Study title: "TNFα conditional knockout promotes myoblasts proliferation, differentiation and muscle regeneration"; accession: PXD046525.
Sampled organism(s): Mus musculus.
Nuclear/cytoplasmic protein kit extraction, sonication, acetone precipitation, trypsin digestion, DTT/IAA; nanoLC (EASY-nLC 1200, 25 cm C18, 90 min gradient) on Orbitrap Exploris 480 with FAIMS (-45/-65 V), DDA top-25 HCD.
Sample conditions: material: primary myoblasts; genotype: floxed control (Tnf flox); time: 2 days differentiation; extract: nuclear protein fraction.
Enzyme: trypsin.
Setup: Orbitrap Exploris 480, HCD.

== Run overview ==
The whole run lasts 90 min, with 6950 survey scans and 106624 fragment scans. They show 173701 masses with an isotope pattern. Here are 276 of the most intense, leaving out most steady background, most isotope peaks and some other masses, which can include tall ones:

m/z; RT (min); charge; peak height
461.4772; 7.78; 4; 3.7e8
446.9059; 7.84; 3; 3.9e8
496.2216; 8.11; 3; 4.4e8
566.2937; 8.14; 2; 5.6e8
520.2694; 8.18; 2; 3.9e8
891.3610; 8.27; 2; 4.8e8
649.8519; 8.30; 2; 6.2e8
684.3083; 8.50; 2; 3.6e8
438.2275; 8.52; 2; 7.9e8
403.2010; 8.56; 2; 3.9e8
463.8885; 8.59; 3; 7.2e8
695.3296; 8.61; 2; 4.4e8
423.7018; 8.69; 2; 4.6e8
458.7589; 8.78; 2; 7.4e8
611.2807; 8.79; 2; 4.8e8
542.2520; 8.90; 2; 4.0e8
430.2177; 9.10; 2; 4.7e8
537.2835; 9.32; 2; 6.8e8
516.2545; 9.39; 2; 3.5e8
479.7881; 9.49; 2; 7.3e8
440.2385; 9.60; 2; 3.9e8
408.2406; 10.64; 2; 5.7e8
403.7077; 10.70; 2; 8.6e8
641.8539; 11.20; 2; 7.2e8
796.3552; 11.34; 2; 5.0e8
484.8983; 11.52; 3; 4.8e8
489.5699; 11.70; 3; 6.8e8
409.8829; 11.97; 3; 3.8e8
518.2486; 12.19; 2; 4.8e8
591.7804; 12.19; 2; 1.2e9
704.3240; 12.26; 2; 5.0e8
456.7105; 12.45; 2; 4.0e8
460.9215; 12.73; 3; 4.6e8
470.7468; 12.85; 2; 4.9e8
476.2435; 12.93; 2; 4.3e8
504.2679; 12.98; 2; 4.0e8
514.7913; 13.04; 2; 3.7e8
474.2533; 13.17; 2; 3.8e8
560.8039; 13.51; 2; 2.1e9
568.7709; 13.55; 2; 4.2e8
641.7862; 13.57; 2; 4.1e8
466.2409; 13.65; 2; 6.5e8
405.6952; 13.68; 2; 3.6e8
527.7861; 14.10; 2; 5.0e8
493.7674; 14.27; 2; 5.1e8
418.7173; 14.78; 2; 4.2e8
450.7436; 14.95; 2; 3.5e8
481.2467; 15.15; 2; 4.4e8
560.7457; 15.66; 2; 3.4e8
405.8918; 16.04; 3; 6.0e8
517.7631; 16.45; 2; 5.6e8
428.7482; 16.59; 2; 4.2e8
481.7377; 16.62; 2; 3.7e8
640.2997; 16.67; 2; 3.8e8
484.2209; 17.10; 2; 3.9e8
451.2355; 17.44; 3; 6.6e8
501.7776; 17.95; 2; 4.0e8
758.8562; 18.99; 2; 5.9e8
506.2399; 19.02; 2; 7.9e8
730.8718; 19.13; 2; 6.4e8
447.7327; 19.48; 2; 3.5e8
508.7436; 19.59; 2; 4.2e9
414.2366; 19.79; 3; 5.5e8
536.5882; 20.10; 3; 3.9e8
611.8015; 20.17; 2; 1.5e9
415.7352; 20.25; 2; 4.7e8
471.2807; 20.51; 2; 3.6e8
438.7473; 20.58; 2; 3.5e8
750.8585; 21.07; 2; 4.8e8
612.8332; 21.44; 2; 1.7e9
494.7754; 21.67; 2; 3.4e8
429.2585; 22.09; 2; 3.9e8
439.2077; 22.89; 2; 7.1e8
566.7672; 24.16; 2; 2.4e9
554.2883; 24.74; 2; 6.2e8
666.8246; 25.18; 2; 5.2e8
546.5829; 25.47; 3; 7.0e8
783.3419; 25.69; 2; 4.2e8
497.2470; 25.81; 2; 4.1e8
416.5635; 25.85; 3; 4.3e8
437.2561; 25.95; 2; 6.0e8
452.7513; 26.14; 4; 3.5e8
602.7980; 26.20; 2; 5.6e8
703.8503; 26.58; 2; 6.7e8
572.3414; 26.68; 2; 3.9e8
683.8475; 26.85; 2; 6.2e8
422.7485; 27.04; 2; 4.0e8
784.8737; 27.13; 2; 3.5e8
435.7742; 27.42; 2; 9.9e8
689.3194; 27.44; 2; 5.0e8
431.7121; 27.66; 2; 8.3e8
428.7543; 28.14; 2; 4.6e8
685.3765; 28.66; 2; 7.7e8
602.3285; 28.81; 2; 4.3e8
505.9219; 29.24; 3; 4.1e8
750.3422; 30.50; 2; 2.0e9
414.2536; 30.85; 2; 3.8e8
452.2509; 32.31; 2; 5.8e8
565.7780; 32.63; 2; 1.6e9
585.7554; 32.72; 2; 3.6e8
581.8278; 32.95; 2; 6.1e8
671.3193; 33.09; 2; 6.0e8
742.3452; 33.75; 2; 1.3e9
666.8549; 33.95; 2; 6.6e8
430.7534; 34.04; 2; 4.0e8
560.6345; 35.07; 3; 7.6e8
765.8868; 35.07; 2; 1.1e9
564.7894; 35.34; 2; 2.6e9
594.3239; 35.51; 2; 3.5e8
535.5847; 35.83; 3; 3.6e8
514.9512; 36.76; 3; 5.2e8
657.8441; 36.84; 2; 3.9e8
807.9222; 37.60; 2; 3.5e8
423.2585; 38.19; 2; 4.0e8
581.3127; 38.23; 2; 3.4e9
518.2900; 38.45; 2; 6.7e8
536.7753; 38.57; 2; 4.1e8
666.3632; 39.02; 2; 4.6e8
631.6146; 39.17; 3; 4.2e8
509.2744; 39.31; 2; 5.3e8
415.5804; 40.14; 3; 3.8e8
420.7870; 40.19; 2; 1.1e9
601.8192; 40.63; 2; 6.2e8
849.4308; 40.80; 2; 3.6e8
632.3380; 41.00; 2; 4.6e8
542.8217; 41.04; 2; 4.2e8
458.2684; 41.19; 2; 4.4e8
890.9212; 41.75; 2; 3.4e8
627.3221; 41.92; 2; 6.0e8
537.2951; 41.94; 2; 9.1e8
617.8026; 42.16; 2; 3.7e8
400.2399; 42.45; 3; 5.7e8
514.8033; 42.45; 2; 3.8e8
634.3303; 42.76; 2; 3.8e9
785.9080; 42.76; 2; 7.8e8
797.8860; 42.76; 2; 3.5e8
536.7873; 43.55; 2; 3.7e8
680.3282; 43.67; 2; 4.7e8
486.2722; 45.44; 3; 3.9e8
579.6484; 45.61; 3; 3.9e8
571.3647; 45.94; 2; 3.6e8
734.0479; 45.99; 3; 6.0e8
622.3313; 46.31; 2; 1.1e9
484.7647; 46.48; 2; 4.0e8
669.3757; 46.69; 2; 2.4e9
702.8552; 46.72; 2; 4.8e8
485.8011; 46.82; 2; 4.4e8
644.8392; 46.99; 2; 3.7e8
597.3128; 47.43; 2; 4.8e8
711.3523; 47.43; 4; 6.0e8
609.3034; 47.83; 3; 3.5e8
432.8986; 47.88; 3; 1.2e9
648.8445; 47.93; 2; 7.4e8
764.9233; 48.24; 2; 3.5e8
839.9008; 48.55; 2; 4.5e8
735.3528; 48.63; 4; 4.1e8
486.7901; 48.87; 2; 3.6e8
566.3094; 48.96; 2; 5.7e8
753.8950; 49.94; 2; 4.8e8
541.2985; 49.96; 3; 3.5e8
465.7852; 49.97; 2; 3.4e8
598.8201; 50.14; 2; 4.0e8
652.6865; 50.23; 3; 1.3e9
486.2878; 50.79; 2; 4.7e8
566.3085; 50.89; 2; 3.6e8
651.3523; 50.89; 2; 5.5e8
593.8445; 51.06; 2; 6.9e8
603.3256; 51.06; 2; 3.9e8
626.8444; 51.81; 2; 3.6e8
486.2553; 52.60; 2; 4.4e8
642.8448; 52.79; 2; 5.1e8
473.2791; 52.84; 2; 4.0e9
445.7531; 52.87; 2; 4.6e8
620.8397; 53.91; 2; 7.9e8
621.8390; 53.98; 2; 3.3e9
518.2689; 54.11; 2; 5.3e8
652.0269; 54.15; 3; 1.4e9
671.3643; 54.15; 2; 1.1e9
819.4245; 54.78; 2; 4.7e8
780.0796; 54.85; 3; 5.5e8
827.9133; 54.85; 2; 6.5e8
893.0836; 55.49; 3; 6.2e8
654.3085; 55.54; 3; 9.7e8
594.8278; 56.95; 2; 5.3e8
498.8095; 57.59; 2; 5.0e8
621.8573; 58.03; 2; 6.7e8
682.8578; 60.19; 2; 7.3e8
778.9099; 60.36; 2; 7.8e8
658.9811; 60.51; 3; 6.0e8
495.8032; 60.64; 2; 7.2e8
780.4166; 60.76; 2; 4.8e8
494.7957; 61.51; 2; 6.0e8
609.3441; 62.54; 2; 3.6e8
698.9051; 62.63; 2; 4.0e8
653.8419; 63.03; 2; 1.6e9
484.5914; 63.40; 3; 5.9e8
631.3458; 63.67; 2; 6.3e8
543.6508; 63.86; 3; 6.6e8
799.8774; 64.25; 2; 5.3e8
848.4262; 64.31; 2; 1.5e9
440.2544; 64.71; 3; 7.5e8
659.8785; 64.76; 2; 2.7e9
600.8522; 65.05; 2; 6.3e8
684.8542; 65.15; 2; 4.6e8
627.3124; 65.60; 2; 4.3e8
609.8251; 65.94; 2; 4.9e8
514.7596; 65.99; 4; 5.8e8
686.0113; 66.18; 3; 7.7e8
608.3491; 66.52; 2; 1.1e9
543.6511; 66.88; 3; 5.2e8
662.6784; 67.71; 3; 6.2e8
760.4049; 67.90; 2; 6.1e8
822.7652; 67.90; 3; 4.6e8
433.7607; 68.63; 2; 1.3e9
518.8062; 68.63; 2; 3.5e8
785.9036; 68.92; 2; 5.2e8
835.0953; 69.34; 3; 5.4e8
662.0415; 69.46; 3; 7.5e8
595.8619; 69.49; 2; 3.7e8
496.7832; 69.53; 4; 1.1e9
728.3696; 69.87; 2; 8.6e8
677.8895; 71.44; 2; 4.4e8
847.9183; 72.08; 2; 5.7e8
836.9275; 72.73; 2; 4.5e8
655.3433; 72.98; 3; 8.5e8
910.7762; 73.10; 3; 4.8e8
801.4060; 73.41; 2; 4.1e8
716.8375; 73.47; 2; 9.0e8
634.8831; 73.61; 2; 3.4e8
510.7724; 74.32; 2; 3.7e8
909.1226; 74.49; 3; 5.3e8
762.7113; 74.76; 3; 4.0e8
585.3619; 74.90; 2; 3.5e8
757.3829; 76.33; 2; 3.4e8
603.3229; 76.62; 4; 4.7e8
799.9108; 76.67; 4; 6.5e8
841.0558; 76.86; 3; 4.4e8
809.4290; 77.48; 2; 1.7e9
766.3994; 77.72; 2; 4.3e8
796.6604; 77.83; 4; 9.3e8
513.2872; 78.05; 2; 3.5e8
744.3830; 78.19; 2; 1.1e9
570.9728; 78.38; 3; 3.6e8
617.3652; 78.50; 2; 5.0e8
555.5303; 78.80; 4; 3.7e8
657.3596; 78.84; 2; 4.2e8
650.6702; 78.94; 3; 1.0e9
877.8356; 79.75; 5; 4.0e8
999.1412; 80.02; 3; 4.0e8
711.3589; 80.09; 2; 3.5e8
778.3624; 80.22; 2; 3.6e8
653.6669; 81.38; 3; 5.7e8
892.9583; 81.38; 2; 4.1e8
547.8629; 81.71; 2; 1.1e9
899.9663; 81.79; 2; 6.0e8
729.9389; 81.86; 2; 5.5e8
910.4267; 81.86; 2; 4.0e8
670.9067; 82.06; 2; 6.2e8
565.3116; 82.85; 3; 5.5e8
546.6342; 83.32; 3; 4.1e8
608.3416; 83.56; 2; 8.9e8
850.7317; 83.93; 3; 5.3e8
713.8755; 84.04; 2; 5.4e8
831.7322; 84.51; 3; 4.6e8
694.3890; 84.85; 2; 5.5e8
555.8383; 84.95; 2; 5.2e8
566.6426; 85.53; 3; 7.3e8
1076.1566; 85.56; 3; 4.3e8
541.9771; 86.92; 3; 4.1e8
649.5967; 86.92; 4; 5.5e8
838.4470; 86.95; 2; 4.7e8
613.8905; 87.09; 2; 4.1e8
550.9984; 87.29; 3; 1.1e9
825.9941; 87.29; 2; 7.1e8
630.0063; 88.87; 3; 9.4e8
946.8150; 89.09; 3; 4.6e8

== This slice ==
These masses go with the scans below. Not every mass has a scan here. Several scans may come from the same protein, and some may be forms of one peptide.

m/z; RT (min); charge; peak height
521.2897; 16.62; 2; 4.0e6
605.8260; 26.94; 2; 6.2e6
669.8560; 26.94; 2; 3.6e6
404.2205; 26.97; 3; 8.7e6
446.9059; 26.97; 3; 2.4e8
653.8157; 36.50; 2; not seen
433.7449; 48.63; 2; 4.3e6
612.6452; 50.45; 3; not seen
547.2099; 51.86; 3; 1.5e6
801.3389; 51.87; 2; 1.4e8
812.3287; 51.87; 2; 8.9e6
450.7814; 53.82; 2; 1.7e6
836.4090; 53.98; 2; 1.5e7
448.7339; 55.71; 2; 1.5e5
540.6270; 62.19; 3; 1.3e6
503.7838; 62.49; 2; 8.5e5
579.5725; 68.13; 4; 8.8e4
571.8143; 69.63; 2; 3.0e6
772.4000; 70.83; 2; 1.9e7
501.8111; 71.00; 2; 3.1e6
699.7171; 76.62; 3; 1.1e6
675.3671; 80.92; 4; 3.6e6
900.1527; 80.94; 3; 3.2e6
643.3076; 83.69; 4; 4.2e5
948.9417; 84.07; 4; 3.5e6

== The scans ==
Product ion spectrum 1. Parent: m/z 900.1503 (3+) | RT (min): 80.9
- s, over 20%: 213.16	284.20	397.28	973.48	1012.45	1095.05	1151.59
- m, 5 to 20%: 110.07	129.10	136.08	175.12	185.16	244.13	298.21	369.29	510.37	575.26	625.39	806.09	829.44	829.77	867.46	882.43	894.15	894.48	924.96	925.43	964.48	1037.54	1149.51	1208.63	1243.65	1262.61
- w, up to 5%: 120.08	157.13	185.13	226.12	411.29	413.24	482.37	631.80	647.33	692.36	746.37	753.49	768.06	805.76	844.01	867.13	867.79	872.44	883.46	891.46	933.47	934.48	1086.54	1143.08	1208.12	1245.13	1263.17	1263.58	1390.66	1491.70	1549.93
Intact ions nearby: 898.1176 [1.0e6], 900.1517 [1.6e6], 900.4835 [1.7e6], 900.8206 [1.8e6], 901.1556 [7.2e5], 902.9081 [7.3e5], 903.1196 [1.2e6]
Candidate peptides:
1. VLALLDKPPFLTQLHSC[Carbamidomethyl]FQTVDR, probability 99%
Source protein: Protein kinase C alpha type (Prkca, P20444)
Assignments: [(110.07, "Imm-H"), (120.08, "Imm-F"), (157.13, "int(LA-CO)"), (175.12, "y(1)"), (185.13, "int(LA)"), (185.16, "a(2)"), (213.16, "b(2)"), (244.13, "int(DK)"), (284.20, "b(3)"), (298.21, "int(LAL)"), (369.29, "a(4)"), (397.28, "b(4)"), (413.24, "int(ALLD)"), (482.37, "a(5)"), (510.37, "b(5)"), (575.26, "y(9)^2"), (625.39, "b(6)"), (631.80, "y(10)^2"), (753.49, "b(7)"), (805.76, "y(20)^3"), (806.09, "y(20)^3 M+1"), (844.01, "b(15)^2"), (867.13, "y(22)^3"), (867.46, "y(22)^3 M+1"), (894.15, "p-H2O^3"), (894.48, "p-NH3^3"), (924.96, "y(15)^2"), (925.43, "y(7)"), (964.48, "y(16)-H2O^2"), (973.48, "y(16)^2"), (1012.45, "y(8)"), (1037.54, "y(17)^2"), (1086.54, "y(18)-NH3^2"), (1095.05, "y(18)^2"), (1143.08, "y(19)-NH3^2"), (1149.51, "y(9)"), (1151.59, "y(19)^2"), (1208.12, "y(20)^2"), (1208.63, "y(20)^2 M+1"), (1243.65, "y(21)^2"), (1262.61, "y(10)"), (1390.66, "y(11)"), (1491.70, "y(12)"), (1549.93, "b(14)")]

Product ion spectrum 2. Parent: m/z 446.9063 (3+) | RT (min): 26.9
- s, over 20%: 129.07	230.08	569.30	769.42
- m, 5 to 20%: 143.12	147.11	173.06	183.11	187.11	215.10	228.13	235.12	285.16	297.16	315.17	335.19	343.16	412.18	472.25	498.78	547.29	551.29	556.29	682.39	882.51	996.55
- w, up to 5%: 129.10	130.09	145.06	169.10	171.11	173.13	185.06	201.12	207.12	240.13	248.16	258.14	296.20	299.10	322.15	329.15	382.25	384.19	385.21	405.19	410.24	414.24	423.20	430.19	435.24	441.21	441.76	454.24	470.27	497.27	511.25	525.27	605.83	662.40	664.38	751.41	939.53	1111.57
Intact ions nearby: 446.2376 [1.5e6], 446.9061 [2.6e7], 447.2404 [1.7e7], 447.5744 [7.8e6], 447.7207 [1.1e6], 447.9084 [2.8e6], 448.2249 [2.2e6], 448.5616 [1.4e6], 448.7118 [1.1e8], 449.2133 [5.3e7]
Candidate peptides:
1. GAVDGGLSIPHSTK, probability 99%
Source protein: Large ribosomal subunit protein uL18 (Rpl5, P47962)
Assignments: [(129.07, "b(2)"), (129.10, "y(1)-H2O"), (130.09, "y(1)-NH3"), (143.12, "int(AV-CO)"), (145.06, "int(DG-CO)"), (147.11, "y(1)"), (171.11, "int(AV)"), (173.06, "int(DG)"), (173.13, "int(LS-CO)"), (183.11, "int(LS-H2O)"), (187.11, "int(VD-CO)"), (201.12, "int(LS)"), (207.12, "int(PH-CO)"), (215.10, "int(VD)"), (228.13, "b(3)"), (230.08, "int(DGG)"), (235.12, "int(PH)"), (240.13, "int(GLS-H2O)"), (248.16, "y(2)"), (258.14, "int(GLS)"), (285.16, "y(5)^2"), (315.17, "a(4)"), (322.15, "int(PHS)"), (329.15, "int(VDGG)"), (335.19, "y(3)"), (343.16, "b(4)"), (385.21, "y(7)^2"), (423.20, "int(PHST)"), (435.24, "int(SIPH)"), (441.76, "y(8)^2"), (454.24, "y(4)-H2O"), (470.27, "y(9)^2"), (472.25, "y(4)"), (498.78, "y(10)^2"), (547.29, "y(11)-H2O^2"), (551.29, "y(5)-H2O"), (556.29, "y(11)^2"), (569.30, "y(5)"), (605.83, "y(12)^2"), (664.38, "y(6)-H2O"), (682.39, "y(6)"), (751.41, "y(7)-H2O"), (769.42, "y(7)"), (882.51, "y(8)"), (939.53, "y(9)"), (996.55, "y(10)"), (1111.57, "y(11)")]

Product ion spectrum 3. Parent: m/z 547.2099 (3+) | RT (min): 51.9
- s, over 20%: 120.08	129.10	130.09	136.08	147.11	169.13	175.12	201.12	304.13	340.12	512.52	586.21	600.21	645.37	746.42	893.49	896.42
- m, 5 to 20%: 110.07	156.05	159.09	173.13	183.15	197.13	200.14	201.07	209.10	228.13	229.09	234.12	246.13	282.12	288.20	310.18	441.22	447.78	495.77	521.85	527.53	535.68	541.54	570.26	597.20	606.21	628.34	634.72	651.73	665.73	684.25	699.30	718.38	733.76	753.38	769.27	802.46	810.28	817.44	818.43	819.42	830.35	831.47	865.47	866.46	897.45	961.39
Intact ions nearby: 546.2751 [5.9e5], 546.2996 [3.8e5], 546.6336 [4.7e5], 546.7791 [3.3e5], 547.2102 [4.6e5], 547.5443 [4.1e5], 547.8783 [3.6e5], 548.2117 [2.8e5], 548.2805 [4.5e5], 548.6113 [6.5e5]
Candidate peptides:
1. NNVTPDMMEEMYK and a calcium ion in place of two protons (+37.947 Da), position not fixed by the fragments, probability 90%
Source protein: Large ribosomal subunit protein uL18 (Rpl5, P47962)
Assignments: [(129.10, "y(1)-H2O"), (130.09, "y(1)-NH3"), (136.08, "Imm-Y"), (147.11, "y(1)"), (229.09, "b(2)"), (310.18, "y(2)"), (441.22, "y(3)"), (541.54, "p-NH3^3"), (570.26, "y(4)"), (597.20, "y(9)-H2O^2"), (606.21, "y(9)^2"), (699.30, "y(5)"), (810.28, "b(7)"), (830.35, "y(6)"), (961.39, "y(7)")]

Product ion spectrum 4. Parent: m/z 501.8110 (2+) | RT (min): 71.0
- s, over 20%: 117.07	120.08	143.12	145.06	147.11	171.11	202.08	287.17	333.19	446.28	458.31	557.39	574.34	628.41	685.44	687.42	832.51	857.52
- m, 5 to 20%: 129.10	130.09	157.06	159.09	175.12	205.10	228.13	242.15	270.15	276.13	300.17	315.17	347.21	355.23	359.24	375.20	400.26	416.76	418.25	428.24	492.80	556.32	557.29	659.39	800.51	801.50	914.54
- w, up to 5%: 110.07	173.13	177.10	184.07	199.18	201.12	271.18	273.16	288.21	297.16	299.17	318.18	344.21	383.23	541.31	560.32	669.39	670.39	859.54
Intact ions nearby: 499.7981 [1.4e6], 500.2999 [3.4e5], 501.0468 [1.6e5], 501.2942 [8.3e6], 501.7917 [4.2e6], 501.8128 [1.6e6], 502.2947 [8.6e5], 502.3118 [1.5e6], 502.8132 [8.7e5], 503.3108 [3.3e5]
Candidate peptides:
1. GLFGAVVAIR, probability 99%
Source protein: Lipase maturation factor 2 (Lmf2, Q8C3X8)
Assignments: [(120.08, "Imm-F"), (143.12, "a(2)"), (171.11, "b(2)"), (175.12, "y(1)"), (228.13, "int(GAV)"), (271.18, "y(2)-NH3"), (276.13, "int(FGA)"), (288.21, "y(2)"), (300.17, "b(3)-H2O"), (318.18, "b(3)"), (347.21, "a(4)"), (359.24, "y(3)"), (375.20, "b(4)"), (416.76, "y(8)^2"), (458.31, "y(4)"), (628.41, "y(6)"), (685.44, "y(7)"), (832.51, "y(8)")]

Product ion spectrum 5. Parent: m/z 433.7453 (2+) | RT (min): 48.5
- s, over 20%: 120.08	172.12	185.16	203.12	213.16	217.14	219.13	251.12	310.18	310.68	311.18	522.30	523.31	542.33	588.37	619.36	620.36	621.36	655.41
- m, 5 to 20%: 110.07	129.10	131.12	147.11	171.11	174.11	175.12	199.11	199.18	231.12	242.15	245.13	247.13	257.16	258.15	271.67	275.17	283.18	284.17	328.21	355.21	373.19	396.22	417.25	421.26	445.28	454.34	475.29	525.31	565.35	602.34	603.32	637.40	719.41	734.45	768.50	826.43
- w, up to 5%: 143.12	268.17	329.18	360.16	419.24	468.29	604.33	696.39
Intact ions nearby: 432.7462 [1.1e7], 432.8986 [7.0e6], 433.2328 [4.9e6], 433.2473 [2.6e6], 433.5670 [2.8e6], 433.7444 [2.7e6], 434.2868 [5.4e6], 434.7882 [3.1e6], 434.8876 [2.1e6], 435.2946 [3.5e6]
Candidate peptides:
1. FMLTNLK, probability 90%
Source protein: Beclin-1 (Becn1, O88597)
Assignments: [(120.08, "Imm-F"), (129.10, "y(1)-H2O"), (147.11, "y(1)"), (251.12, "a(2)"), (475.29, "y(4)"), (588.37, "y(5)"), (719.41, "y(6)")]
Likely interfering peptide: LQMVEMPLAHK/3 at m/z 432.90, with b(2) 242.15, y(2) 284.17, y(3) 355.21, b(3) 373.19, y(4) 468.29, y(5) 565.35, y(6) 696.39

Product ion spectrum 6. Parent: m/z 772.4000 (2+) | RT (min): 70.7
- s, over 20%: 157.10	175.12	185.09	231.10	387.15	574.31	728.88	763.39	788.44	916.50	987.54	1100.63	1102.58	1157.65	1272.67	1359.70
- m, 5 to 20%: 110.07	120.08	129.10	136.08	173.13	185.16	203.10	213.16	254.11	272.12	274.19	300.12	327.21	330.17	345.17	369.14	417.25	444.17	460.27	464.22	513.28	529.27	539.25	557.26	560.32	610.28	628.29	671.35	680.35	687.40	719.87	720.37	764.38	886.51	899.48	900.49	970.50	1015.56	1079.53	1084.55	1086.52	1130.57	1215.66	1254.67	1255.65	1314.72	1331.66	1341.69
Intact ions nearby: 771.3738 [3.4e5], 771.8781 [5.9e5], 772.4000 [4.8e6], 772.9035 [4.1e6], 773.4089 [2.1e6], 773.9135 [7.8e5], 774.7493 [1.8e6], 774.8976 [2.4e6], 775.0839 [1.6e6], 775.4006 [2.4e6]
Candidate peptides:
1. SPSN[Deamidated]GLAQTLNWVR, probability 99%
Source protein: Lipase maturation factor 2 (Lmf2, Q8C3X8)
Assignments: [(157.10, "a(2)"), (175.12, "y(1)"), (185.09, "b(2)"), (254.11, "b(3)-H2O"), (272.12, "b(3)"), (274.19, "y(2)"), (300.12, "int(PSN[Deamidated])"), (369.14, "b(4)-H2O"), (387.15, "b(4)"), (460.27, "y(3)"), (513.28, "int(LNWV)"), (529.27, "a(6)"), (539.25, "b(6)-H2O"), (557.26, "b(6)"), (574.31, "y(4)"), (610.28, "b(7)-H2O"), (628.29, "b(7)"), (671.35, "y(12)-H2O^2"), (680.35, "y(12)^2"), (687.40, "y(5)"), (719.87, "y(13)-H2O^2"), (720.37, "y(13)-NH3^2"), (728.88, "y(13)^2"), (763.39, "p-H2O^2"), (788.44, "y(6)"), (899.48, "y(7)-NH3"), (900.49, "y(7)-NH3 M+1"), (916.50, "y(7)"), (987.54, "y(8)"), (1100.63, "y(9)"), (1157.65, "y(10)"), (1254.67, "y(11)-H2O"), (1255.65, "y(11)-NH3"), (1272.67, "y(11)"), (1341.69, "y(12)-H2O"), (1359.70, "y(12)")]

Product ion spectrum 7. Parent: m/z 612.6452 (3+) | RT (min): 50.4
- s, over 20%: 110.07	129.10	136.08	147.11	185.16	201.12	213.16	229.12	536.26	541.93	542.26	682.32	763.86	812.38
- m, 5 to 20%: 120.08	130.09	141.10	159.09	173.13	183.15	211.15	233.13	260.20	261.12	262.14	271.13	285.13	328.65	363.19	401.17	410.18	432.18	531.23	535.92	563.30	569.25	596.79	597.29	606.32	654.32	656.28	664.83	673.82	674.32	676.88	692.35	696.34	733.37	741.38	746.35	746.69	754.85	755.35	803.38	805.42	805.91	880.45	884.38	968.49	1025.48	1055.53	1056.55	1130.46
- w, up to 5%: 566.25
Candidate peptides:
1. LVPYGNHSYLESLTDK, probability 99%
Source protein: Beclin-1 (Becn1, O88597)
Assignments: [(110.07, "Imm-H"), (129.10, "y(1)-H2O"), (130.09, "y(1)-NH3"), (136.08, "Imm-Y"), (147.11, "y(1)"), (173.13, "int(SL-CO)"), (185.16, "a(2)"), (201.12, "int(SL)"), (213.16, "b(2)"), (233.13, "int(PY-CO)"), (261.12, "int(PY)"), (262.14, "y(2)"), (363.19, "y(3)"), (432.18, "int(PYGN)"), (541.93, "y(14)^3"), (542.26, "y(14)^3 M+1"), (563.30, "y(5)"), (596.79, "y(10)^2"), (597.29, "y(10)^2 M+1"), (656.28, "int(PYGNHS)"), (673.82, "y(12)-NH3^2"), (682.32, "y(12)^2"), (692.35, "y(6)"), (754.85, "y(13)-H2O^2"), (755.35, "y(13)-NH3^2"), (763.86, "y(13)^2"), (803.38, "y(14)-H2O^2"), (805.42, "y(7)"), (812.38, "y(14)^2"), (968.49, "y(8)"), (1055.53, "y(9)")]

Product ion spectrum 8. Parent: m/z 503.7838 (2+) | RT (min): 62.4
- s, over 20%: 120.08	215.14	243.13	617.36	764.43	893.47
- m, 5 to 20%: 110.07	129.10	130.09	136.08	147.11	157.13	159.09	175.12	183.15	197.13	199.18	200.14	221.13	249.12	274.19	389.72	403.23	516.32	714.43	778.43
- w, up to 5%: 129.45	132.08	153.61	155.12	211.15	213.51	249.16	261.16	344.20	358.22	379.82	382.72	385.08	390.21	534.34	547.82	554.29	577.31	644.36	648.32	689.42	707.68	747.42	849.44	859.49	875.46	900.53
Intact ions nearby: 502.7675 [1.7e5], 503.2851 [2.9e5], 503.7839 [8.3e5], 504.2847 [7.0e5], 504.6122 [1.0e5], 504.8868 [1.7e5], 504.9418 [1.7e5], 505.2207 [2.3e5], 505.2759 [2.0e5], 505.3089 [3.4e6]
Candidate peptides:
1. LEFTLEVR, probability 99%
Source protein: Small ribosomal subunit protein mS26 (Mrps26, Q80ZS3)
Assignments: [(120.08, "Imm-F"), (175.12, "y(1)"), (215.14, "a(2)"), (221.13, "int(FT-CO)"), (243.13, "b(2)"), (249.12, "int(FT)"), (274.19, "y(2)"), (382.72, "y(6)^2"), (403.23, "y(3)"), (516.32, "y(4)"), (617.36, "y(5)"), (764.43, "y(6)"), (875.46, "y(7)-H2O"), (893.47, "y(7)")]

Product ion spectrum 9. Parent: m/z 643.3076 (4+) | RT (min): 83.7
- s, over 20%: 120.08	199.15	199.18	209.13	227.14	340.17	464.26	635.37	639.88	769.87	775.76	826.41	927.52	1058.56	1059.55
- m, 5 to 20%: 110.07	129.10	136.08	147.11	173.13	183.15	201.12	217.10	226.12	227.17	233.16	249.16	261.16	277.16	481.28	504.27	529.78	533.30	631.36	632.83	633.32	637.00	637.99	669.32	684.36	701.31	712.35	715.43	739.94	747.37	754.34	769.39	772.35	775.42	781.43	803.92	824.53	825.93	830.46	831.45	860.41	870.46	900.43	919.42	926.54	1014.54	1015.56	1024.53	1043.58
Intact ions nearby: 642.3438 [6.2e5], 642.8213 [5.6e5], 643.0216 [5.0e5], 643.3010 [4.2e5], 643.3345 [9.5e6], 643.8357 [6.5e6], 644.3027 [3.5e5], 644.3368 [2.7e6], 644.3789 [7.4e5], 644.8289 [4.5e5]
Candidate peptides:
1. FDHAMVAFLDC[Carbamidomethyl]VQQFKEEVEK, probability 90%
Source protein: Beclin-1 (Becn1, O88597)
Assignments: [(110.07, "Imm-H"), (120.08, "Imm-F"), (129.10, "y(1)-H2O"), (147.11, "y(1)"), (504.27, "y(4)"), (633.32, "y(5)"), (701.31, "b(6)"), (712.35, "y(11)^2"), (754.34, "b(7)-H2O"), (769.87, "y(12)^2"), (772.35, "b(7)"), (826.41, "y(13)^2"), (919.42, "b(8)")]

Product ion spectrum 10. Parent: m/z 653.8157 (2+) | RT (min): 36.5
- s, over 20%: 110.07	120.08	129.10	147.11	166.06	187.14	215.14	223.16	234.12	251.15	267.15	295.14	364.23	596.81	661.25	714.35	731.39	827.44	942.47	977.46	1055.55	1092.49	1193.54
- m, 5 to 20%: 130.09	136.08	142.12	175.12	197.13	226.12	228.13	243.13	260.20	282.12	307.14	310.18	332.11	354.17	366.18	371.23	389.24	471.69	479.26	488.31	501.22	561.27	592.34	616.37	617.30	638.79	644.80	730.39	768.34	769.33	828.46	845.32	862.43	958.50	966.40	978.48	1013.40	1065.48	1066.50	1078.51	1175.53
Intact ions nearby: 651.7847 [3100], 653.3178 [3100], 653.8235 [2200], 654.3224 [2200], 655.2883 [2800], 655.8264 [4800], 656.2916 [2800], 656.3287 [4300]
Candidate peptides:
1. ITDDMDQVELK, probability 99%
Source protein: DnaJ homolog subfamily A member 4 (Dnaja4, Q9JMC3)
Assignments: [(129.10, "y(1)-H2O"), (130.09, "y(1)-NH3"), (147.11, "y(1)"), (187.14, "a(2)"), (197.13, "b(2)-H2O"), (215.14, "b(2)"), (260.20, "y(2)"), (332.11, "int(TDD)"), (371.23, "y(3)-H2O"), (389.24, "y(3)"), (488.31, "y(4)"), (616.37, "y(5)"), (731.39, "y(6)"), (862.43, "y(7)"), (977.46, "y(8)"), (1092.49, "y(9)"), (1175.53, "y(10)-H2O"), (1193.54, "y(10)")]
Likely interfering peptide: IHIDLPNEQAR/2 at m/z 653.35, with y(1) 175.12, b(2) 251.15, b(3) 364.23, b(4) 479.26, b(5) 592.34, y(5) 617.30, y(6) 714.35, y(7) 827.44, y(9) 1055.55

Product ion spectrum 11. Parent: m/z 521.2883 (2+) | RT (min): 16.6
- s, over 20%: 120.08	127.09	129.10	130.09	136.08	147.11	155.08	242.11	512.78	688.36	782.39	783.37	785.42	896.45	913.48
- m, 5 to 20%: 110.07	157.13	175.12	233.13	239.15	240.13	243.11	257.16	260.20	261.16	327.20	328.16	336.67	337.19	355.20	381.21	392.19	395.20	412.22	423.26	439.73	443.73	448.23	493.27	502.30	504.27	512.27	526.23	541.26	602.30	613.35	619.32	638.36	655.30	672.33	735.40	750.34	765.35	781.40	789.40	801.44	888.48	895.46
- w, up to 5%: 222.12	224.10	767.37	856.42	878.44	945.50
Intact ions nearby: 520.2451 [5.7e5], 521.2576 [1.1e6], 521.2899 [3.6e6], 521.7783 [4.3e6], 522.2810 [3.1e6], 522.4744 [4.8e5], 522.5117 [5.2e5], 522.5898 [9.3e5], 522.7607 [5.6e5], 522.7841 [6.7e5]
Candidate peptides:
1. KQFSQYIK, probability 90%
Source protein: Large ribosomal subunit protein uL18 (Rpl5, P47962)
Assignments: [(120.08, "Imm-F"), (129.10, "y(1)-H2O"), (130.09, "y(1)-NH3"), (136.08, "Imm-Y"), (147.11, "y(1)"), (239.15, "b(2)-H2O"), (240.13, "b(2)-NH3"), (257.16, "b(2)"), (260.20, "y(2)"), (423.26, "y(3)"), (448.23, "b(7)^2"), (512.78, "p-NH3^2"), (526.23, "int(FSQY)"), (602.30, "b(5)-NH3"), (619.32, "b(5)"), (765.35, "b(6)-NH3"), (782.39, "b(6)"), (785.42, "y(6)"), (878.44, "b(7)-NH3"), (895.46, "b(7)"), (896.45, "y(7)-NH3"), (913.48, "y(7)")]

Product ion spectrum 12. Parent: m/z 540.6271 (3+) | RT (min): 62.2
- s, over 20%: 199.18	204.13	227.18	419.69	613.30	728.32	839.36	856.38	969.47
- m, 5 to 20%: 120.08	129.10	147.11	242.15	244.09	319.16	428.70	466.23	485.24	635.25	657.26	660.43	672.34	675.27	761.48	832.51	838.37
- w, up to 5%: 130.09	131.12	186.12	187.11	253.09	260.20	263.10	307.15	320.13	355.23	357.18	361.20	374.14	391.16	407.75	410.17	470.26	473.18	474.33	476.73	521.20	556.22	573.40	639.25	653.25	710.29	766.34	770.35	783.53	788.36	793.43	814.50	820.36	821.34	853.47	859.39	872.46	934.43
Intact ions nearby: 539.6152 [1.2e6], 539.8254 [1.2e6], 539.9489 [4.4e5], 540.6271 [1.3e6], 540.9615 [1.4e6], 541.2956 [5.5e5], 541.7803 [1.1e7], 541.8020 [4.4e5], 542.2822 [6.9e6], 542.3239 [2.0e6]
Candidate peptides:
1. DHGYTTLATSVTLLK, probability 90%
Source protein: SWI/SNF-related matrix-associated actin-dependent regulator of chromatin subfamily B member 1 (Smarcb1, Q9Z0H3)
Assignments: [(129.10, "y(1)-H2O"), (130.09, "y(1)-NH3"), (147.11, "y(1)"), (253.09, "b(2)"), (260.20, "y(2)"), (407.75, "y(8)-H2O^2"), (473.18, "b(4)"), (474.33, "y(4)"), (556.22, "b(5)-H2O"), (573.40, "y(5)"), (657.26, "b(6)-H2O"), (660.43, "y(6)"), (675.27, "b(6)"), (761.48, "y(7)"), (770.35, "b(7)-H2O"), (788.36, "b(7)"), (814.50, "y(8)-H2O"), (832.51, "y(8)"), (859.39, "b(8)")]

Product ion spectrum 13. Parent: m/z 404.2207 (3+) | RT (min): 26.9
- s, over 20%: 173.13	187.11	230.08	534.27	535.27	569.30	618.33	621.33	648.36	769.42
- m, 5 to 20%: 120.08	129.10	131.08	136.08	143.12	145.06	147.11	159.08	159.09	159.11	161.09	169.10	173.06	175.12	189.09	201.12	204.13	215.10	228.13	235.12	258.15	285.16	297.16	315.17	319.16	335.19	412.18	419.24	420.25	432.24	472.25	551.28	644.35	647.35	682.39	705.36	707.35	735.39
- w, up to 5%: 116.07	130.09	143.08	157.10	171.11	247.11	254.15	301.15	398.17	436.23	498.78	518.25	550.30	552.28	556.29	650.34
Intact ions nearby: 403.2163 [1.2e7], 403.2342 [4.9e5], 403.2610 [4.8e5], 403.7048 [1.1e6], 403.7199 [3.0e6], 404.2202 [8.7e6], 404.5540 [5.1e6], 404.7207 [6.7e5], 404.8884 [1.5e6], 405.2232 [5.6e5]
Compared with scan 2, this peptide measures about 128.06 Da lighter. The two peak together, so the shorter may have broken off the longer in the ion source. Shared peaks include scan 2's y(3), y(4), y(5), y(5)^2, y(6), y(7), y(10)^2 and y(11)^2. Moved by the same mass: scan 2's b(4) to 215.10 (b(2) here).
Candidate peptides:
1. VDGGLSIPHSTK, probability 99%
Source protein: Large ribosomal subunit protein uL18 (Rpl5, P47962)
Assignments: [(116.07, "y(2)-NH3^2"), (129.10, "y(1)-H2O"), (130.09, "y(1)-NH3"), (147.11, "y(1)"), (159.09, "y(3)-H2O^2"), (187.11, "a(2)"), (215.10, "b(2)"), (228.13, "int(GGL)"), (230.08, "int(DGG)"), (258.15, "int(GLS)"), (285.16, "y(5)^2"), (315.17, "int(GGLS)"), (335.19, "y(3)"), (472.25, "y(4)"), (498.78, "y(10)^2"), (552.28, "y(5)-NH3"), (556.29, "y(11)^2"), (569.30, "y(5)"), (682.39, "y(6)"), (769.42, "y(7)")]

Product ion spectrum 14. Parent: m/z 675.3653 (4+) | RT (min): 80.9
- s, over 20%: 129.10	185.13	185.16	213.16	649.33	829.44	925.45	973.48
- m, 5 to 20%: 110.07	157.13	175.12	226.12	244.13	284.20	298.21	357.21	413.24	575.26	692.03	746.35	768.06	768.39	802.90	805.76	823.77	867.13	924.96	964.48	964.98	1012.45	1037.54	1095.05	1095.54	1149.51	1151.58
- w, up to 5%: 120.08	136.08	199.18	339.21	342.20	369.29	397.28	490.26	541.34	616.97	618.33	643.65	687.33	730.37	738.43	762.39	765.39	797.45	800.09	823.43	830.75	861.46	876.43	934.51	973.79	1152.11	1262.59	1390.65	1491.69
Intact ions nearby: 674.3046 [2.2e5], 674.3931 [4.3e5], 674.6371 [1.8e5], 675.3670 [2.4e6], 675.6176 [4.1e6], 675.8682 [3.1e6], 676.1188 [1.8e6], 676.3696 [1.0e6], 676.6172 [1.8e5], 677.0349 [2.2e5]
Same neutral mass as scan 1, in a different charge state and at about the same time. Shared peaks include that scan's y(12), y(15)^2, y(16)^2, y(17)^2, y(18)^2, y(19)^2, y(20)^3 and y(22)^3.
Candidate peptides:
1. VLALLDKPPFLTQLHSC[Carbamidomethyl]FQTVDR, probability 99%
Source protein: Protein kinase C alpha type (Prkca, P20444)
Assignments: [(110.07, "Imm-H"), (120.08, "Imm-F"), (157.13, "int(LA-CO)"), (175.12, "y(1)"), (185.13, "int(LA)"), (185.16, "a(2)"), (213.16, "b(2)"), (244.13, "int(DK)"), (284.20, "b(3)"), (298.21, "int(LAL)"), (342.20, "int(LLD)"), (357.21, "int(LDK)"), (369.29, "a(4)"), (397.28, "b(4)"), (413.24, "int(ALLD)"), (490.26, "y(4)"), (575.26, "y(9)^2"), (616.97, "y(15)^3"), (618.33, "y(5)"), (649.33, "y(16)^3"), (687.33, "y(11)-NH3^2"), (692.03, "y(17)^3"), (730.37, "y(18)^3"), (746.35, "y(12)^2"), (765.39, "y(6)"), (768.06, "y(19)^3"), (768.39, "y(19)^3 M+1"), (802.90, "y(13)^2"), (805.76, "y(20)^3"), (829.44, "y(21)^3"), (867.13, "y(22)^3"), (876.43, "y(14)^2"), (924.96, "y(15)^2"), (925.45, "y(15)^2 M+1"), (964.48, "y(16)-H2O^2"), (964.98, "y(16)-NH3^2"), (973.48, "y(16)^2"), (1012.45, "y(8)"), (1037.54, "y(17)^2"), (1095.05, "y(18)^2"), (1149.51, "y(9)"), (1151.58, "y(19)^2"), (1262.59, "y(10)"), (1390.65, "y(11)"), (1491.69, "y(12)")]

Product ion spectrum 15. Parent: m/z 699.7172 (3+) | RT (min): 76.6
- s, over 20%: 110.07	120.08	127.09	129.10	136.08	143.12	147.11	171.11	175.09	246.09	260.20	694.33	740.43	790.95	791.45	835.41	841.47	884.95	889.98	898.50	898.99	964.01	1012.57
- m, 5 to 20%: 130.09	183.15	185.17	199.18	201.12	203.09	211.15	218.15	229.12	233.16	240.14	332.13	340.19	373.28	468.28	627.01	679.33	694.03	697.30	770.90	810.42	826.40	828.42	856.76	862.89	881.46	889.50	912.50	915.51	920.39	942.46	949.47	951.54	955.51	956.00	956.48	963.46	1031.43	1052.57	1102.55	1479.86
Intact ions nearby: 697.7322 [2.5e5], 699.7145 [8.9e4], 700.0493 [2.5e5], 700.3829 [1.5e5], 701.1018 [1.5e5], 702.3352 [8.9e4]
Candidate peptides:
1. GIMNTTPLEKPENLADILK, probability 99%
Source protein: Protein TASOR (Tasor, Q69ZR9)
Assignments: [(129.10, "y(1)-H2O"), (130.09, "y(1)-NH3"), (143.12, "a(2)"), (147.11, "y(1)"), (171.11, "b(2)"), (183.15, "int(PL-CO)"), (201.12, "int(DI-CO)"), (211.15, "int(PL)"), (229.12, "int(DI)"), (246.09, "int(MN)"), (260.20, "y(2)"), (340.19, "int(PLE)"), (373.28, "y(3)"), (468.28, "int(PLEK)"), (694.03, "p-NH3^3"), (740.43, "y(13)^2"), (790.95, "y(14)^2"), (810.42, "b(8)-H2O"), (841.47, "y(15)^2"), (889.50, "y(16)-H2O^2"), (889.98, "y(16)-NH3^2"), (898.50, "y(16)^2"), (898.99, "y(16)^2 M+1"), (915.51, "y(8)"), (955.51, "y(17)-NH3^2"), (964.01, "y(17)^2"), (1012.57, "y(9)"), (1479.86, "y(13)")]

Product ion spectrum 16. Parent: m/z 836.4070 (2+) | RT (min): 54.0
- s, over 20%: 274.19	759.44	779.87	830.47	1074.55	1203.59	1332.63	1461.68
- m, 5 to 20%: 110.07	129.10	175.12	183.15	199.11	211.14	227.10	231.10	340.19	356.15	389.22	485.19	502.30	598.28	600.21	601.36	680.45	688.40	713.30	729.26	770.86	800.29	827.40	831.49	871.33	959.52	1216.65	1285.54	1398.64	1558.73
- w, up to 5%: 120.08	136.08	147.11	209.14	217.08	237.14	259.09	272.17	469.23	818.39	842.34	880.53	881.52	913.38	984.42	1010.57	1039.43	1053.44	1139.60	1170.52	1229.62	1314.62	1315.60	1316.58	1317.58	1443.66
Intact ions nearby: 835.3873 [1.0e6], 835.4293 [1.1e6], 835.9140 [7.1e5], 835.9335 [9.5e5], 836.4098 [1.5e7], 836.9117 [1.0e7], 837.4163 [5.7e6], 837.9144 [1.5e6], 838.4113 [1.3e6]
Candidate peptides:
1. IPEEEDEAASVLDVR, probability 99%
Source protein: REST corepressor 1 (Rcor1, Q8CFE3)
Assignments: [(175.12, "y(1)"), (183.15, "a(2)"), (199.11, "int(PE-CO)"), (211.14, "b(2)"), (227.10, "int(PE)"), (231.10, "int(EE-CO)"), (259.09, "int(EE)"), (274.19, "y(2)"), (340.19, "b(3)"), (356.15, "int(PEE)"), (389.22, "y(3)"), (469.23, "b(4)"), (485.19, "int(PEEE)"), (502.30, "y(4)"), (598.28, "b(5)"), (600.21, "int(PEEED)"), (601.36, "y(5)"), (688.40, "y(6)"), (713.30, "b(6)"), (729.26, "int(PEEEDE)"), (759.44, "y(7)"), (770.86, "y(14)-H2O^2"), (779.87, "y(14)^2"), (827.40, "p-H2O^2"), (830.47, "y(8)"), (842.34, "b(7)"), (913.38, "b(8)"), (959.52, "y(9)"), (984.42, "b(9)"), (1053.44, "b(10)-H2O"), (1074.55, "y(10)"), (1170.52, "b(11)"), (1203.59, "y(11)"), (1314.62, "y(12)-H2O"), (1315.60, "y(12)-NH3"), (1332.63, "y(12)"), (1398.64, "b(13)"), (1443.66, "y(13)-H2O"), (1461.68, "y(13)"), (1558.73, "y(14)")]

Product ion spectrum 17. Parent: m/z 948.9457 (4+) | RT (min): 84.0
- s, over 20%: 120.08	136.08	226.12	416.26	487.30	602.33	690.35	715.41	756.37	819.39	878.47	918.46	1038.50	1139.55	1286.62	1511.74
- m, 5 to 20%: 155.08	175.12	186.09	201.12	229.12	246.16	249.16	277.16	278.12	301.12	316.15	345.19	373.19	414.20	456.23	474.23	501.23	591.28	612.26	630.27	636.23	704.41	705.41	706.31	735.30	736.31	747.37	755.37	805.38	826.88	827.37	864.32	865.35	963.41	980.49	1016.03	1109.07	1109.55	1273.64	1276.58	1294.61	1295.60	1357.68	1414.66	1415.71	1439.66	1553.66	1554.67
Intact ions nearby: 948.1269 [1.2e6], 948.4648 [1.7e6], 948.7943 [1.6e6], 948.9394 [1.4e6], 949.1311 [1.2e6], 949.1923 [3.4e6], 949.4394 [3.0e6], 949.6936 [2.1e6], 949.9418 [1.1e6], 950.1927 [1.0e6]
Candidate peptides:
1. IYEGQVEVN[Deamidated]GGEYNVESIDGQPGAFTC[Carbamidomethyl]YLDAGLAR, probability 80%
2. IYEGQVEVNGGEYNVESIDGQPGAFTC[Carbamidomethyl]YLDAGLAR isolated at M+1, probability 10%
3. something unlisted, probability 10%
Either deamidation, or the instrument picked a heavier isotope.
Source protein: Large ribosomal subunit protein uL18 (Rpl5, P47962)
Assignments under the best match: [(120.08, "Imm-F"), (136.08, "Imm-Y"), (155.08, "int(PG)"), (175.12, "y(1)"), (186.09, "int(GQ)"), (201.12, "int(SI)"), (226.12, "int(QP)"), (229.12, "int(VE)"), (246.16, "y(2)"), (249.16, "a(2)"), (277.16, "b(2)"), (278.12, "int(YN)"), (301.12, "int(DGQ)"), (316.15, "int(VES)"), (373.19, "int(PGAF)"), (414.20, "int(EGQV)"), (416.26, "y(4)"), (487.30, "y(5)"), (591.28, "b(5)"), (602.33, "y(6)"), (690.35, "b(6)"), (715.41, "y(7)"), (747.37, "y(14)-H2O^2"), (756.37, "y(14)^2"), (819.39, "b(7)"), (878.47, "y(8)"), (918.46, "b(8)"), (1038.50, "y(9)"), (1139.55, "y(10)"), (1276.58, "b(12)"), (1286.62, "y(11)"), (1357.68, "y(12)"), (1439.66, "b(13)"), (1511.74, "y(14)"), (1553.66, "b(14)"), (1554.67, "b(14) M+1")]

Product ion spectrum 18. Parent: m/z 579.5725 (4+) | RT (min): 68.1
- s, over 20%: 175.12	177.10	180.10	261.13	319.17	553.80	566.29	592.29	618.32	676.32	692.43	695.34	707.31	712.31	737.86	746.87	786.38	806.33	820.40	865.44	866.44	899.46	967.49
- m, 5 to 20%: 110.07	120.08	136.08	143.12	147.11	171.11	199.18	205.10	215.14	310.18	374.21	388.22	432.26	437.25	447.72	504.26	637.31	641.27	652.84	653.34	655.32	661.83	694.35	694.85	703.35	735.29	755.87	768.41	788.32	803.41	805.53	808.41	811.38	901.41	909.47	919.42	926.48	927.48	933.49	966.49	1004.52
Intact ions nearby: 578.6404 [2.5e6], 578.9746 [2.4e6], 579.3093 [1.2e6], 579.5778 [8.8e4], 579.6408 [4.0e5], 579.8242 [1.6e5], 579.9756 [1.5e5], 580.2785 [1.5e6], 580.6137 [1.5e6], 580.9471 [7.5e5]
Candidate peptides:
1. RVC[Carbamidomethyl]QNVHLVESTSLLGLVYK, probability 90%
Source protein: Antiviral innate immune response effector IFIT1 (Ifit1, Q64282)
Assignments: [(110.07, "Imm-H"), (120.08, "b(2)-NH3^2"), (136.08, "Imm-Y"), (147.11, "y(1)"), (310.18, "y(2)"), (447.72, "b(7)^2"), (504.26, "b(8)^2"), (553.80, "b(9)^2"), (618.32, "b(10)^2"), (652.84, "b(11)-H2O^2"), (653.34, "b(11)-H2O^2 M+1"), (661.83, "b(11)^2"), (692.43, "y(6)"), (703.35, "b(12)-H2O^2"), (746.87, "b(13)-H2O^2"), (755.87, "b(13)^2"), (803.41, "b(14)-H2O^2")]
Likely interfering peptide: GFGTDEQAIIDC[Carbamidomethyl]LGSR/3 at m/z 580.28, with y(1) 175.12, b(2) 205.10, y(3) 319.17, y(5) 592.29, y(6) 707.31, b(8) 806.33, y(7) 820.40, b(9) 919.42, y(8) 933.49, y(9) 1004.52

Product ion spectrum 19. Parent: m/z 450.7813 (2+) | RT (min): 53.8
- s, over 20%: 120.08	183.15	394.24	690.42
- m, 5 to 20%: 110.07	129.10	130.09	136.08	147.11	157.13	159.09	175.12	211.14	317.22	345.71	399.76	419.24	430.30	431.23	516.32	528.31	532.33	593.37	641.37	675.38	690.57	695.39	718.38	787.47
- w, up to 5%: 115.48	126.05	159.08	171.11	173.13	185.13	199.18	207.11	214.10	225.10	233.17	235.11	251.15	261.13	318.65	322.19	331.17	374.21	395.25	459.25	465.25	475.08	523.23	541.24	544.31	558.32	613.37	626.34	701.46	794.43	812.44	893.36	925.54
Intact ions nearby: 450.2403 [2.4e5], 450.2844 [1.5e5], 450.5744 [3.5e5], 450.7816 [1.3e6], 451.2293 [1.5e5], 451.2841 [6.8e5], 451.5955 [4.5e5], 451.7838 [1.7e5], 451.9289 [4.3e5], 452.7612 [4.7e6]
Candidate peptides:
1. LPPYLGLK, probability 99%
Source protein: Acetylcholine receptor subunit beta (Chrnb1, P09690)
Assignments: [(129.10, "y(1)-H2O"), (130.09, "y(1)-NH3"), (136.08, "Imm-Y"), (147.11, "y(1)"), (171.11, "int(LG)"), (183.15, "a(2)"), (211.14, "b(2)"), (261.13, "int(PY)"), (317.22, "y(3)"), (345.71, "y(6)^2"), (374.21, "int(PYL)"), (394.24, "y(7)^2"), (430.30, "y(4)"), (431.23, "int(PYLG)"), (544.31, "int(PYLGL)"), (593.37, "y(5)"), (613.37, "a(6)"), (641.37, "b(6)"), (690.42, "y(6)"), (787.47, "y(7)")]

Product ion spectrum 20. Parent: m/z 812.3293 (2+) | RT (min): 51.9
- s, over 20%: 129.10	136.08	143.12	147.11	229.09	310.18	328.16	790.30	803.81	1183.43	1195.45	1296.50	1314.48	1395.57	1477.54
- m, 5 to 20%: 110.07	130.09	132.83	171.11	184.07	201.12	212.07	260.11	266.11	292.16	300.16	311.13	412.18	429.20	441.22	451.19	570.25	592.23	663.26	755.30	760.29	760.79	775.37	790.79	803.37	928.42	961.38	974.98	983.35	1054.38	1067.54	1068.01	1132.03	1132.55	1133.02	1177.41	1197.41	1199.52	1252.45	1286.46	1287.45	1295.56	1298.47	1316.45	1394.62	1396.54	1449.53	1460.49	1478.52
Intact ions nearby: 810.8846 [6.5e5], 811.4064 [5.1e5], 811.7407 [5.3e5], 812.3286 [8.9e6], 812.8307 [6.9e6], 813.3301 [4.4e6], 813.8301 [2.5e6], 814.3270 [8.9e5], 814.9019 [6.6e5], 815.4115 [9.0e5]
Compared with scan 3, this peptide measures about 15.96 Da lighter. Shared peaks include scan 3's b(2), y(1), y(2), y(3), y(4) and y(7).
Candidate peptides:
1. NNVTPDMMEEMYK with a sodium ion in place of a proton (+21.982 Da); the site is not settled, probability 90%
Source protein: Large ribosomal subunit protein uL18 (Rpl5, P47962)
Assignments: [(129.10, "y(1)-H2O"), (130.09, "y(1)-NH3"), (136.08, "Imm-Y"), (147.11, "y(1)"), (201.12, "int(VT)"), (212.07, "b(2)-NH3"), (229.09, "b(2)"), (300.16, "a(3)"), (310.18, "y(2)"), (311.13, "b(3)-NH3"), (328.16, "b(3)"), (412.18, "b(4)-NH3"), (429.20, "b(4)"), (441.22, "y(3)"), (570.25, "y(4)"), (663.26, "b(6)"), (755.30, "y(12)^2"), (803.81, "p-NH3^2"), (961.38, "y(7)"), (1054.38, "b(9)"), (1183.43, "b(10)"), (1195.45, "y(9)"), (1296.50, "y(10)"), (1314.48, "b(11)"), (1395.57, "y(11)"), (1460.49, "b(12)-NH3"), (1477.54, "b(12)")]

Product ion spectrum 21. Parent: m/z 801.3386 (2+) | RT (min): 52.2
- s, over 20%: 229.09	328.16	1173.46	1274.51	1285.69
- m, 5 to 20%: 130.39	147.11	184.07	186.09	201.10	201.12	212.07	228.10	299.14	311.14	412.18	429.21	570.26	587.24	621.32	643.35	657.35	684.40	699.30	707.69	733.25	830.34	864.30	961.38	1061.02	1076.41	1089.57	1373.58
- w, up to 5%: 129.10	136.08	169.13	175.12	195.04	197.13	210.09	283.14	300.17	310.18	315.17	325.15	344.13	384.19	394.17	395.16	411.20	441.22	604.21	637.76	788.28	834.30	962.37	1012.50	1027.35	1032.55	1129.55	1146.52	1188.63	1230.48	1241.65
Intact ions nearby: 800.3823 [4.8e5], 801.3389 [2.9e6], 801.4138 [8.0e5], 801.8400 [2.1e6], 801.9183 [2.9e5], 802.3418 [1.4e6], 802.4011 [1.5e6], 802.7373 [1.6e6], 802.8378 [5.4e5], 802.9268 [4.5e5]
Relative to scan 20, this peptide measures about 21.98 Da lighter. Shared peaks include that scan's b(2), b(3), b(4), y(1), y(2), y(3), y(4) and y(7). Moved by the same mass: that scan's y(9) to 1173.46, y(10) to 1274.51, y(11) to 1373.58.
Candidate peptides:
1. NNVTPDMMEEMYK, probability 99%
Source protein: Large ribosomal subunit protein uL18 (Rpl5, P47962)
Assignments: [(129.10, "y(1)-H2O"), (136.08, "Imm-Y"), (147.11, "y(1)"), (201.10, "a(2)"), (201.12, "int(VT)"), (212.07, "b(2)-NH3"), (229.09, "b(2)"), (300.17, "a(3)"), (310.18, "y(2)"), (311.14, "b(3)-NH3"), (315.17, "int(NVT)"), (328.16, "b(3)"), (344.13, "int(PDM)"), (411.20, "b(4)-H2O"), (412.18, "b(4)-NH3"), (429.21, "b(4)"), (441.22, "y(3)"), (570.26, "y(4)"), (587.24, "y(9)^2"), (604.21, "int(PDMME)"), (637.76, "y(10)^2"), (699.30, "y(5)"), (733.25, "int(PDMMEE)"), (830.34, "y(6)"), (961.38, "y(7)"), (1076.41, "y(8)"), (1173.46, "y(9)"), (1274.51, "y(10)"), (1373.58, "y(11)")]

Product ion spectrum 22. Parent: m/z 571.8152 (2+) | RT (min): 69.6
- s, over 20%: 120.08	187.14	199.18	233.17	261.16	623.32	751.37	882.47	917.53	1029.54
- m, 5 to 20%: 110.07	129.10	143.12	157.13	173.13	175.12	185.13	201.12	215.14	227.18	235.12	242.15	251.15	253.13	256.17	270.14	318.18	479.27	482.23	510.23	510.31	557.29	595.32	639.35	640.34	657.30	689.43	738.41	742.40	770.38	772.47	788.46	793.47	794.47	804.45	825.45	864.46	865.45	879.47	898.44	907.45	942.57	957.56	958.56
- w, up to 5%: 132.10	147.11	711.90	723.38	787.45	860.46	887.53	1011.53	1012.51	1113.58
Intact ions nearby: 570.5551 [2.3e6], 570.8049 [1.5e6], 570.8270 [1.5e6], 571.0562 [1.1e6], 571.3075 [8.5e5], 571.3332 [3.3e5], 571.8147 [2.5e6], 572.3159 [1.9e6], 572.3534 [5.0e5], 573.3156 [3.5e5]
Candidate peptides:
1. LFGSVEHLQL, probability 99%
Source protein: Lipase maturation factor 2 (Lmf2, Q8C3X8)
Assignments: [(110.07, "Imm-H"), (120.08, "Imm-F"), (132.10, "y(1)"), (233.17, "a(2)"), (242.15, "y(2)-H2O"), (251.15, "int(HL)"), (261.16, "b(2)"), (318.18, "b(3)"), (510.31, "y(4)"), (639.35, "y(5)"), (738.41, "y(6)"), (770.38, "b(7)"), (825.45, "y(7)"), (864.46, "y(8)-H2O"), (882.47, "y(8)"), (1011.53, "b(9)"), (1012.51, "y(9)-NH3"), (1029.54, "y(9)")]

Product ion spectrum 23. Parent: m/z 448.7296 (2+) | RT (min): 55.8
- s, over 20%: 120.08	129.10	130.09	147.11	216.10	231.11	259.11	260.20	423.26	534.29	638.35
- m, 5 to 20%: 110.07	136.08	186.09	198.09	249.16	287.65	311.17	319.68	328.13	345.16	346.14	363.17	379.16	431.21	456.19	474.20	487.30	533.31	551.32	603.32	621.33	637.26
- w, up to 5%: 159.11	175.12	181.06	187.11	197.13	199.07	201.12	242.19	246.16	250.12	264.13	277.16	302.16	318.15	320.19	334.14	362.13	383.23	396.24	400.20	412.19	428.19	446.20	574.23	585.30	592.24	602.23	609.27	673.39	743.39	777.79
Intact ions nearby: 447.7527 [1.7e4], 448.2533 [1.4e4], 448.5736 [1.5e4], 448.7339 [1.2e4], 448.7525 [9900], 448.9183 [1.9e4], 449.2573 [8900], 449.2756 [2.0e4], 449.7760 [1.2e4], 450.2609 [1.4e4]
Against scan 11, this peptide measures about 145.12 Da lighter. Shared peaks include scan 11's y(1), y(2) and y(3). Moved by the same mass: scan 11's b(5) to 474.20 (b(4) here), b(6) to 637.26 (b(5) here).
Candidate peptides:
1. [Gln->pyro-Glu]-QFSQYIK, probability 99%
Source protein: Large ribosomal subunit protein uL18 (Rpl5, P47962)
Assignments: [(120.08, "Imm-F"), (129.10, "y(1)-H2O"), (130.09, "y(1)-NH3"), (136.08, "Imm-Y"), (147.11, "y(1)"), (198.09, "int(SQ-H2O)"), (216.10, "int(SQ)"), (231.11, "a(2)"), (242.19, "y(2)-H2O"), (249.16, "int(YI-CO)"), (259.11, "b(2)"), (260.20, "y(2)"), (277.16, "int(YI)"), (311.17, "y(5)-NH3^2"), (318.15, "a(3)"), (319.68, "y(5)^2"), (328.13, "b(3)-H2O"), (345.16, "int(FSQ-H2O)"), (346.14, "b(3)"), (363.17, "int(FSQ)"), (379.16, "int(SQY)"), (423.26, "y(3)"), (456.19, "b(4)-H2O"), (474.20, "b(4)"), (533.31, "y(4)-H2O"), (534.29, "y(4)-NH3"), (551.32, "y(4)"), (609.27, "a(5)"), (621.33, "y(5)-NH3"), (637.26, "b(5)"), (638.35, "y(5)")]

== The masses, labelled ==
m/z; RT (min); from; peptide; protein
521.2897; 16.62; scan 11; KQFSQYIK; Rpl5
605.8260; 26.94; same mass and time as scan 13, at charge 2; VDGGLSIPHSTK; Rpl5
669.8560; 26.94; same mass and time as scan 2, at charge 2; GAVDGGLSIPHSTK; Rpl5
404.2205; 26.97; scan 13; VDGGLSIPHSTK; Rpl5
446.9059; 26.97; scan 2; GAVDGGLSIPHSTK; Rpl5
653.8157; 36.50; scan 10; ITDDMDQVELK; Dnaja4
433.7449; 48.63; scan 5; FMLTNLK; Becn1
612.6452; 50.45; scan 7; LVPYGNHSYLESLTDK; Becn1
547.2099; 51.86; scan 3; NNVTPDMMEEMYK plus a calcium ion in place of two protons (+37.947 Da), site not determined; Rpl5
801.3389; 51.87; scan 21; NNVTPDMMEEMYK; Rpl5
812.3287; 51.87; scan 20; NNVTPDMMEEMYK + a sodium ion in place of a proton (+21.982 Da) (site open); Rpl5
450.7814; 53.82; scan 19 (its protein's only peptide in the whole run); LPPYLGLK; Chrnb1 (rests on one peptide)
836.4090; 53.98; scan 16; IPEEEDEAASVLDVR; Rcor1
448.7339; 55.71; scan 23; [Gln->pyro-Glu]-QFSQYIK; Rpl5
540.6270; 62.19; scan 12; DHGYTTLATSVTLLK; Smarcb1
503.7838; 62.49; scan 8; LEFTLEVR; Mrps26
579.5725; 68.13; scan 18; RVC[Carbamidomethyl]QNVHLVESTSLLGLVYK; Ifit1
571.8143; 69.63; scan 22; LFGSVEHLQL; Lmf2
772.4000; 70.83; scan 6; SPSN[Deamidated]GLAQTLNWVR; Lmf2
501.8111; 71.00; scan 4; GLFGAVVAIR; Lmf2
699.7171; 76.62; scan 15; GIMNTTPLEKPENLADILK; Tasor
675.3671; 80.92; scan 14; VLALLDKPPFLTQLHSC[Carbamidomethyl]FQTVDR; Prkca
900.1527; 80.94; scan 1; VLALLDKPPFLTQLHSC[Carbamidomethyl]FQTVDR; Prkca
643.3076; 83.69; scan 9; FDHAMVAFLDC[Carbamidomethyl]VQQFKEEVEK; Becn1
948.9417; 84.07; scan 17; IYEGQVEVN[Deamidated]GGEYNVESIDGQPGAFTC[Carbamidomethyl]YLDAGLAR (uncertain); Rpl5

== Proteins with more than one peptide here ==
- Scans 2, 3, 11, 13, 17, 20, 21 and 23: 6 peptides of Large ribosomal subunit protein uL18 (Rpl5, P47962). These scans cover residues 118-152, 165-178 and 221-241 of its 297 residues.
- Scans 4, 6 and 22: 3 peptides of Lipase maturation factor 2 (Lmf2, Q8C3X8). These scans cover residues 438-447, 613-626 and 640-649 of its 702 residues.
- Scans 5, 7 and 9: 3 peptides of Beclin-1 (Becn1, O88597). These scans cover residues 328-343, 363-383 and 429-435 of its 448 residues.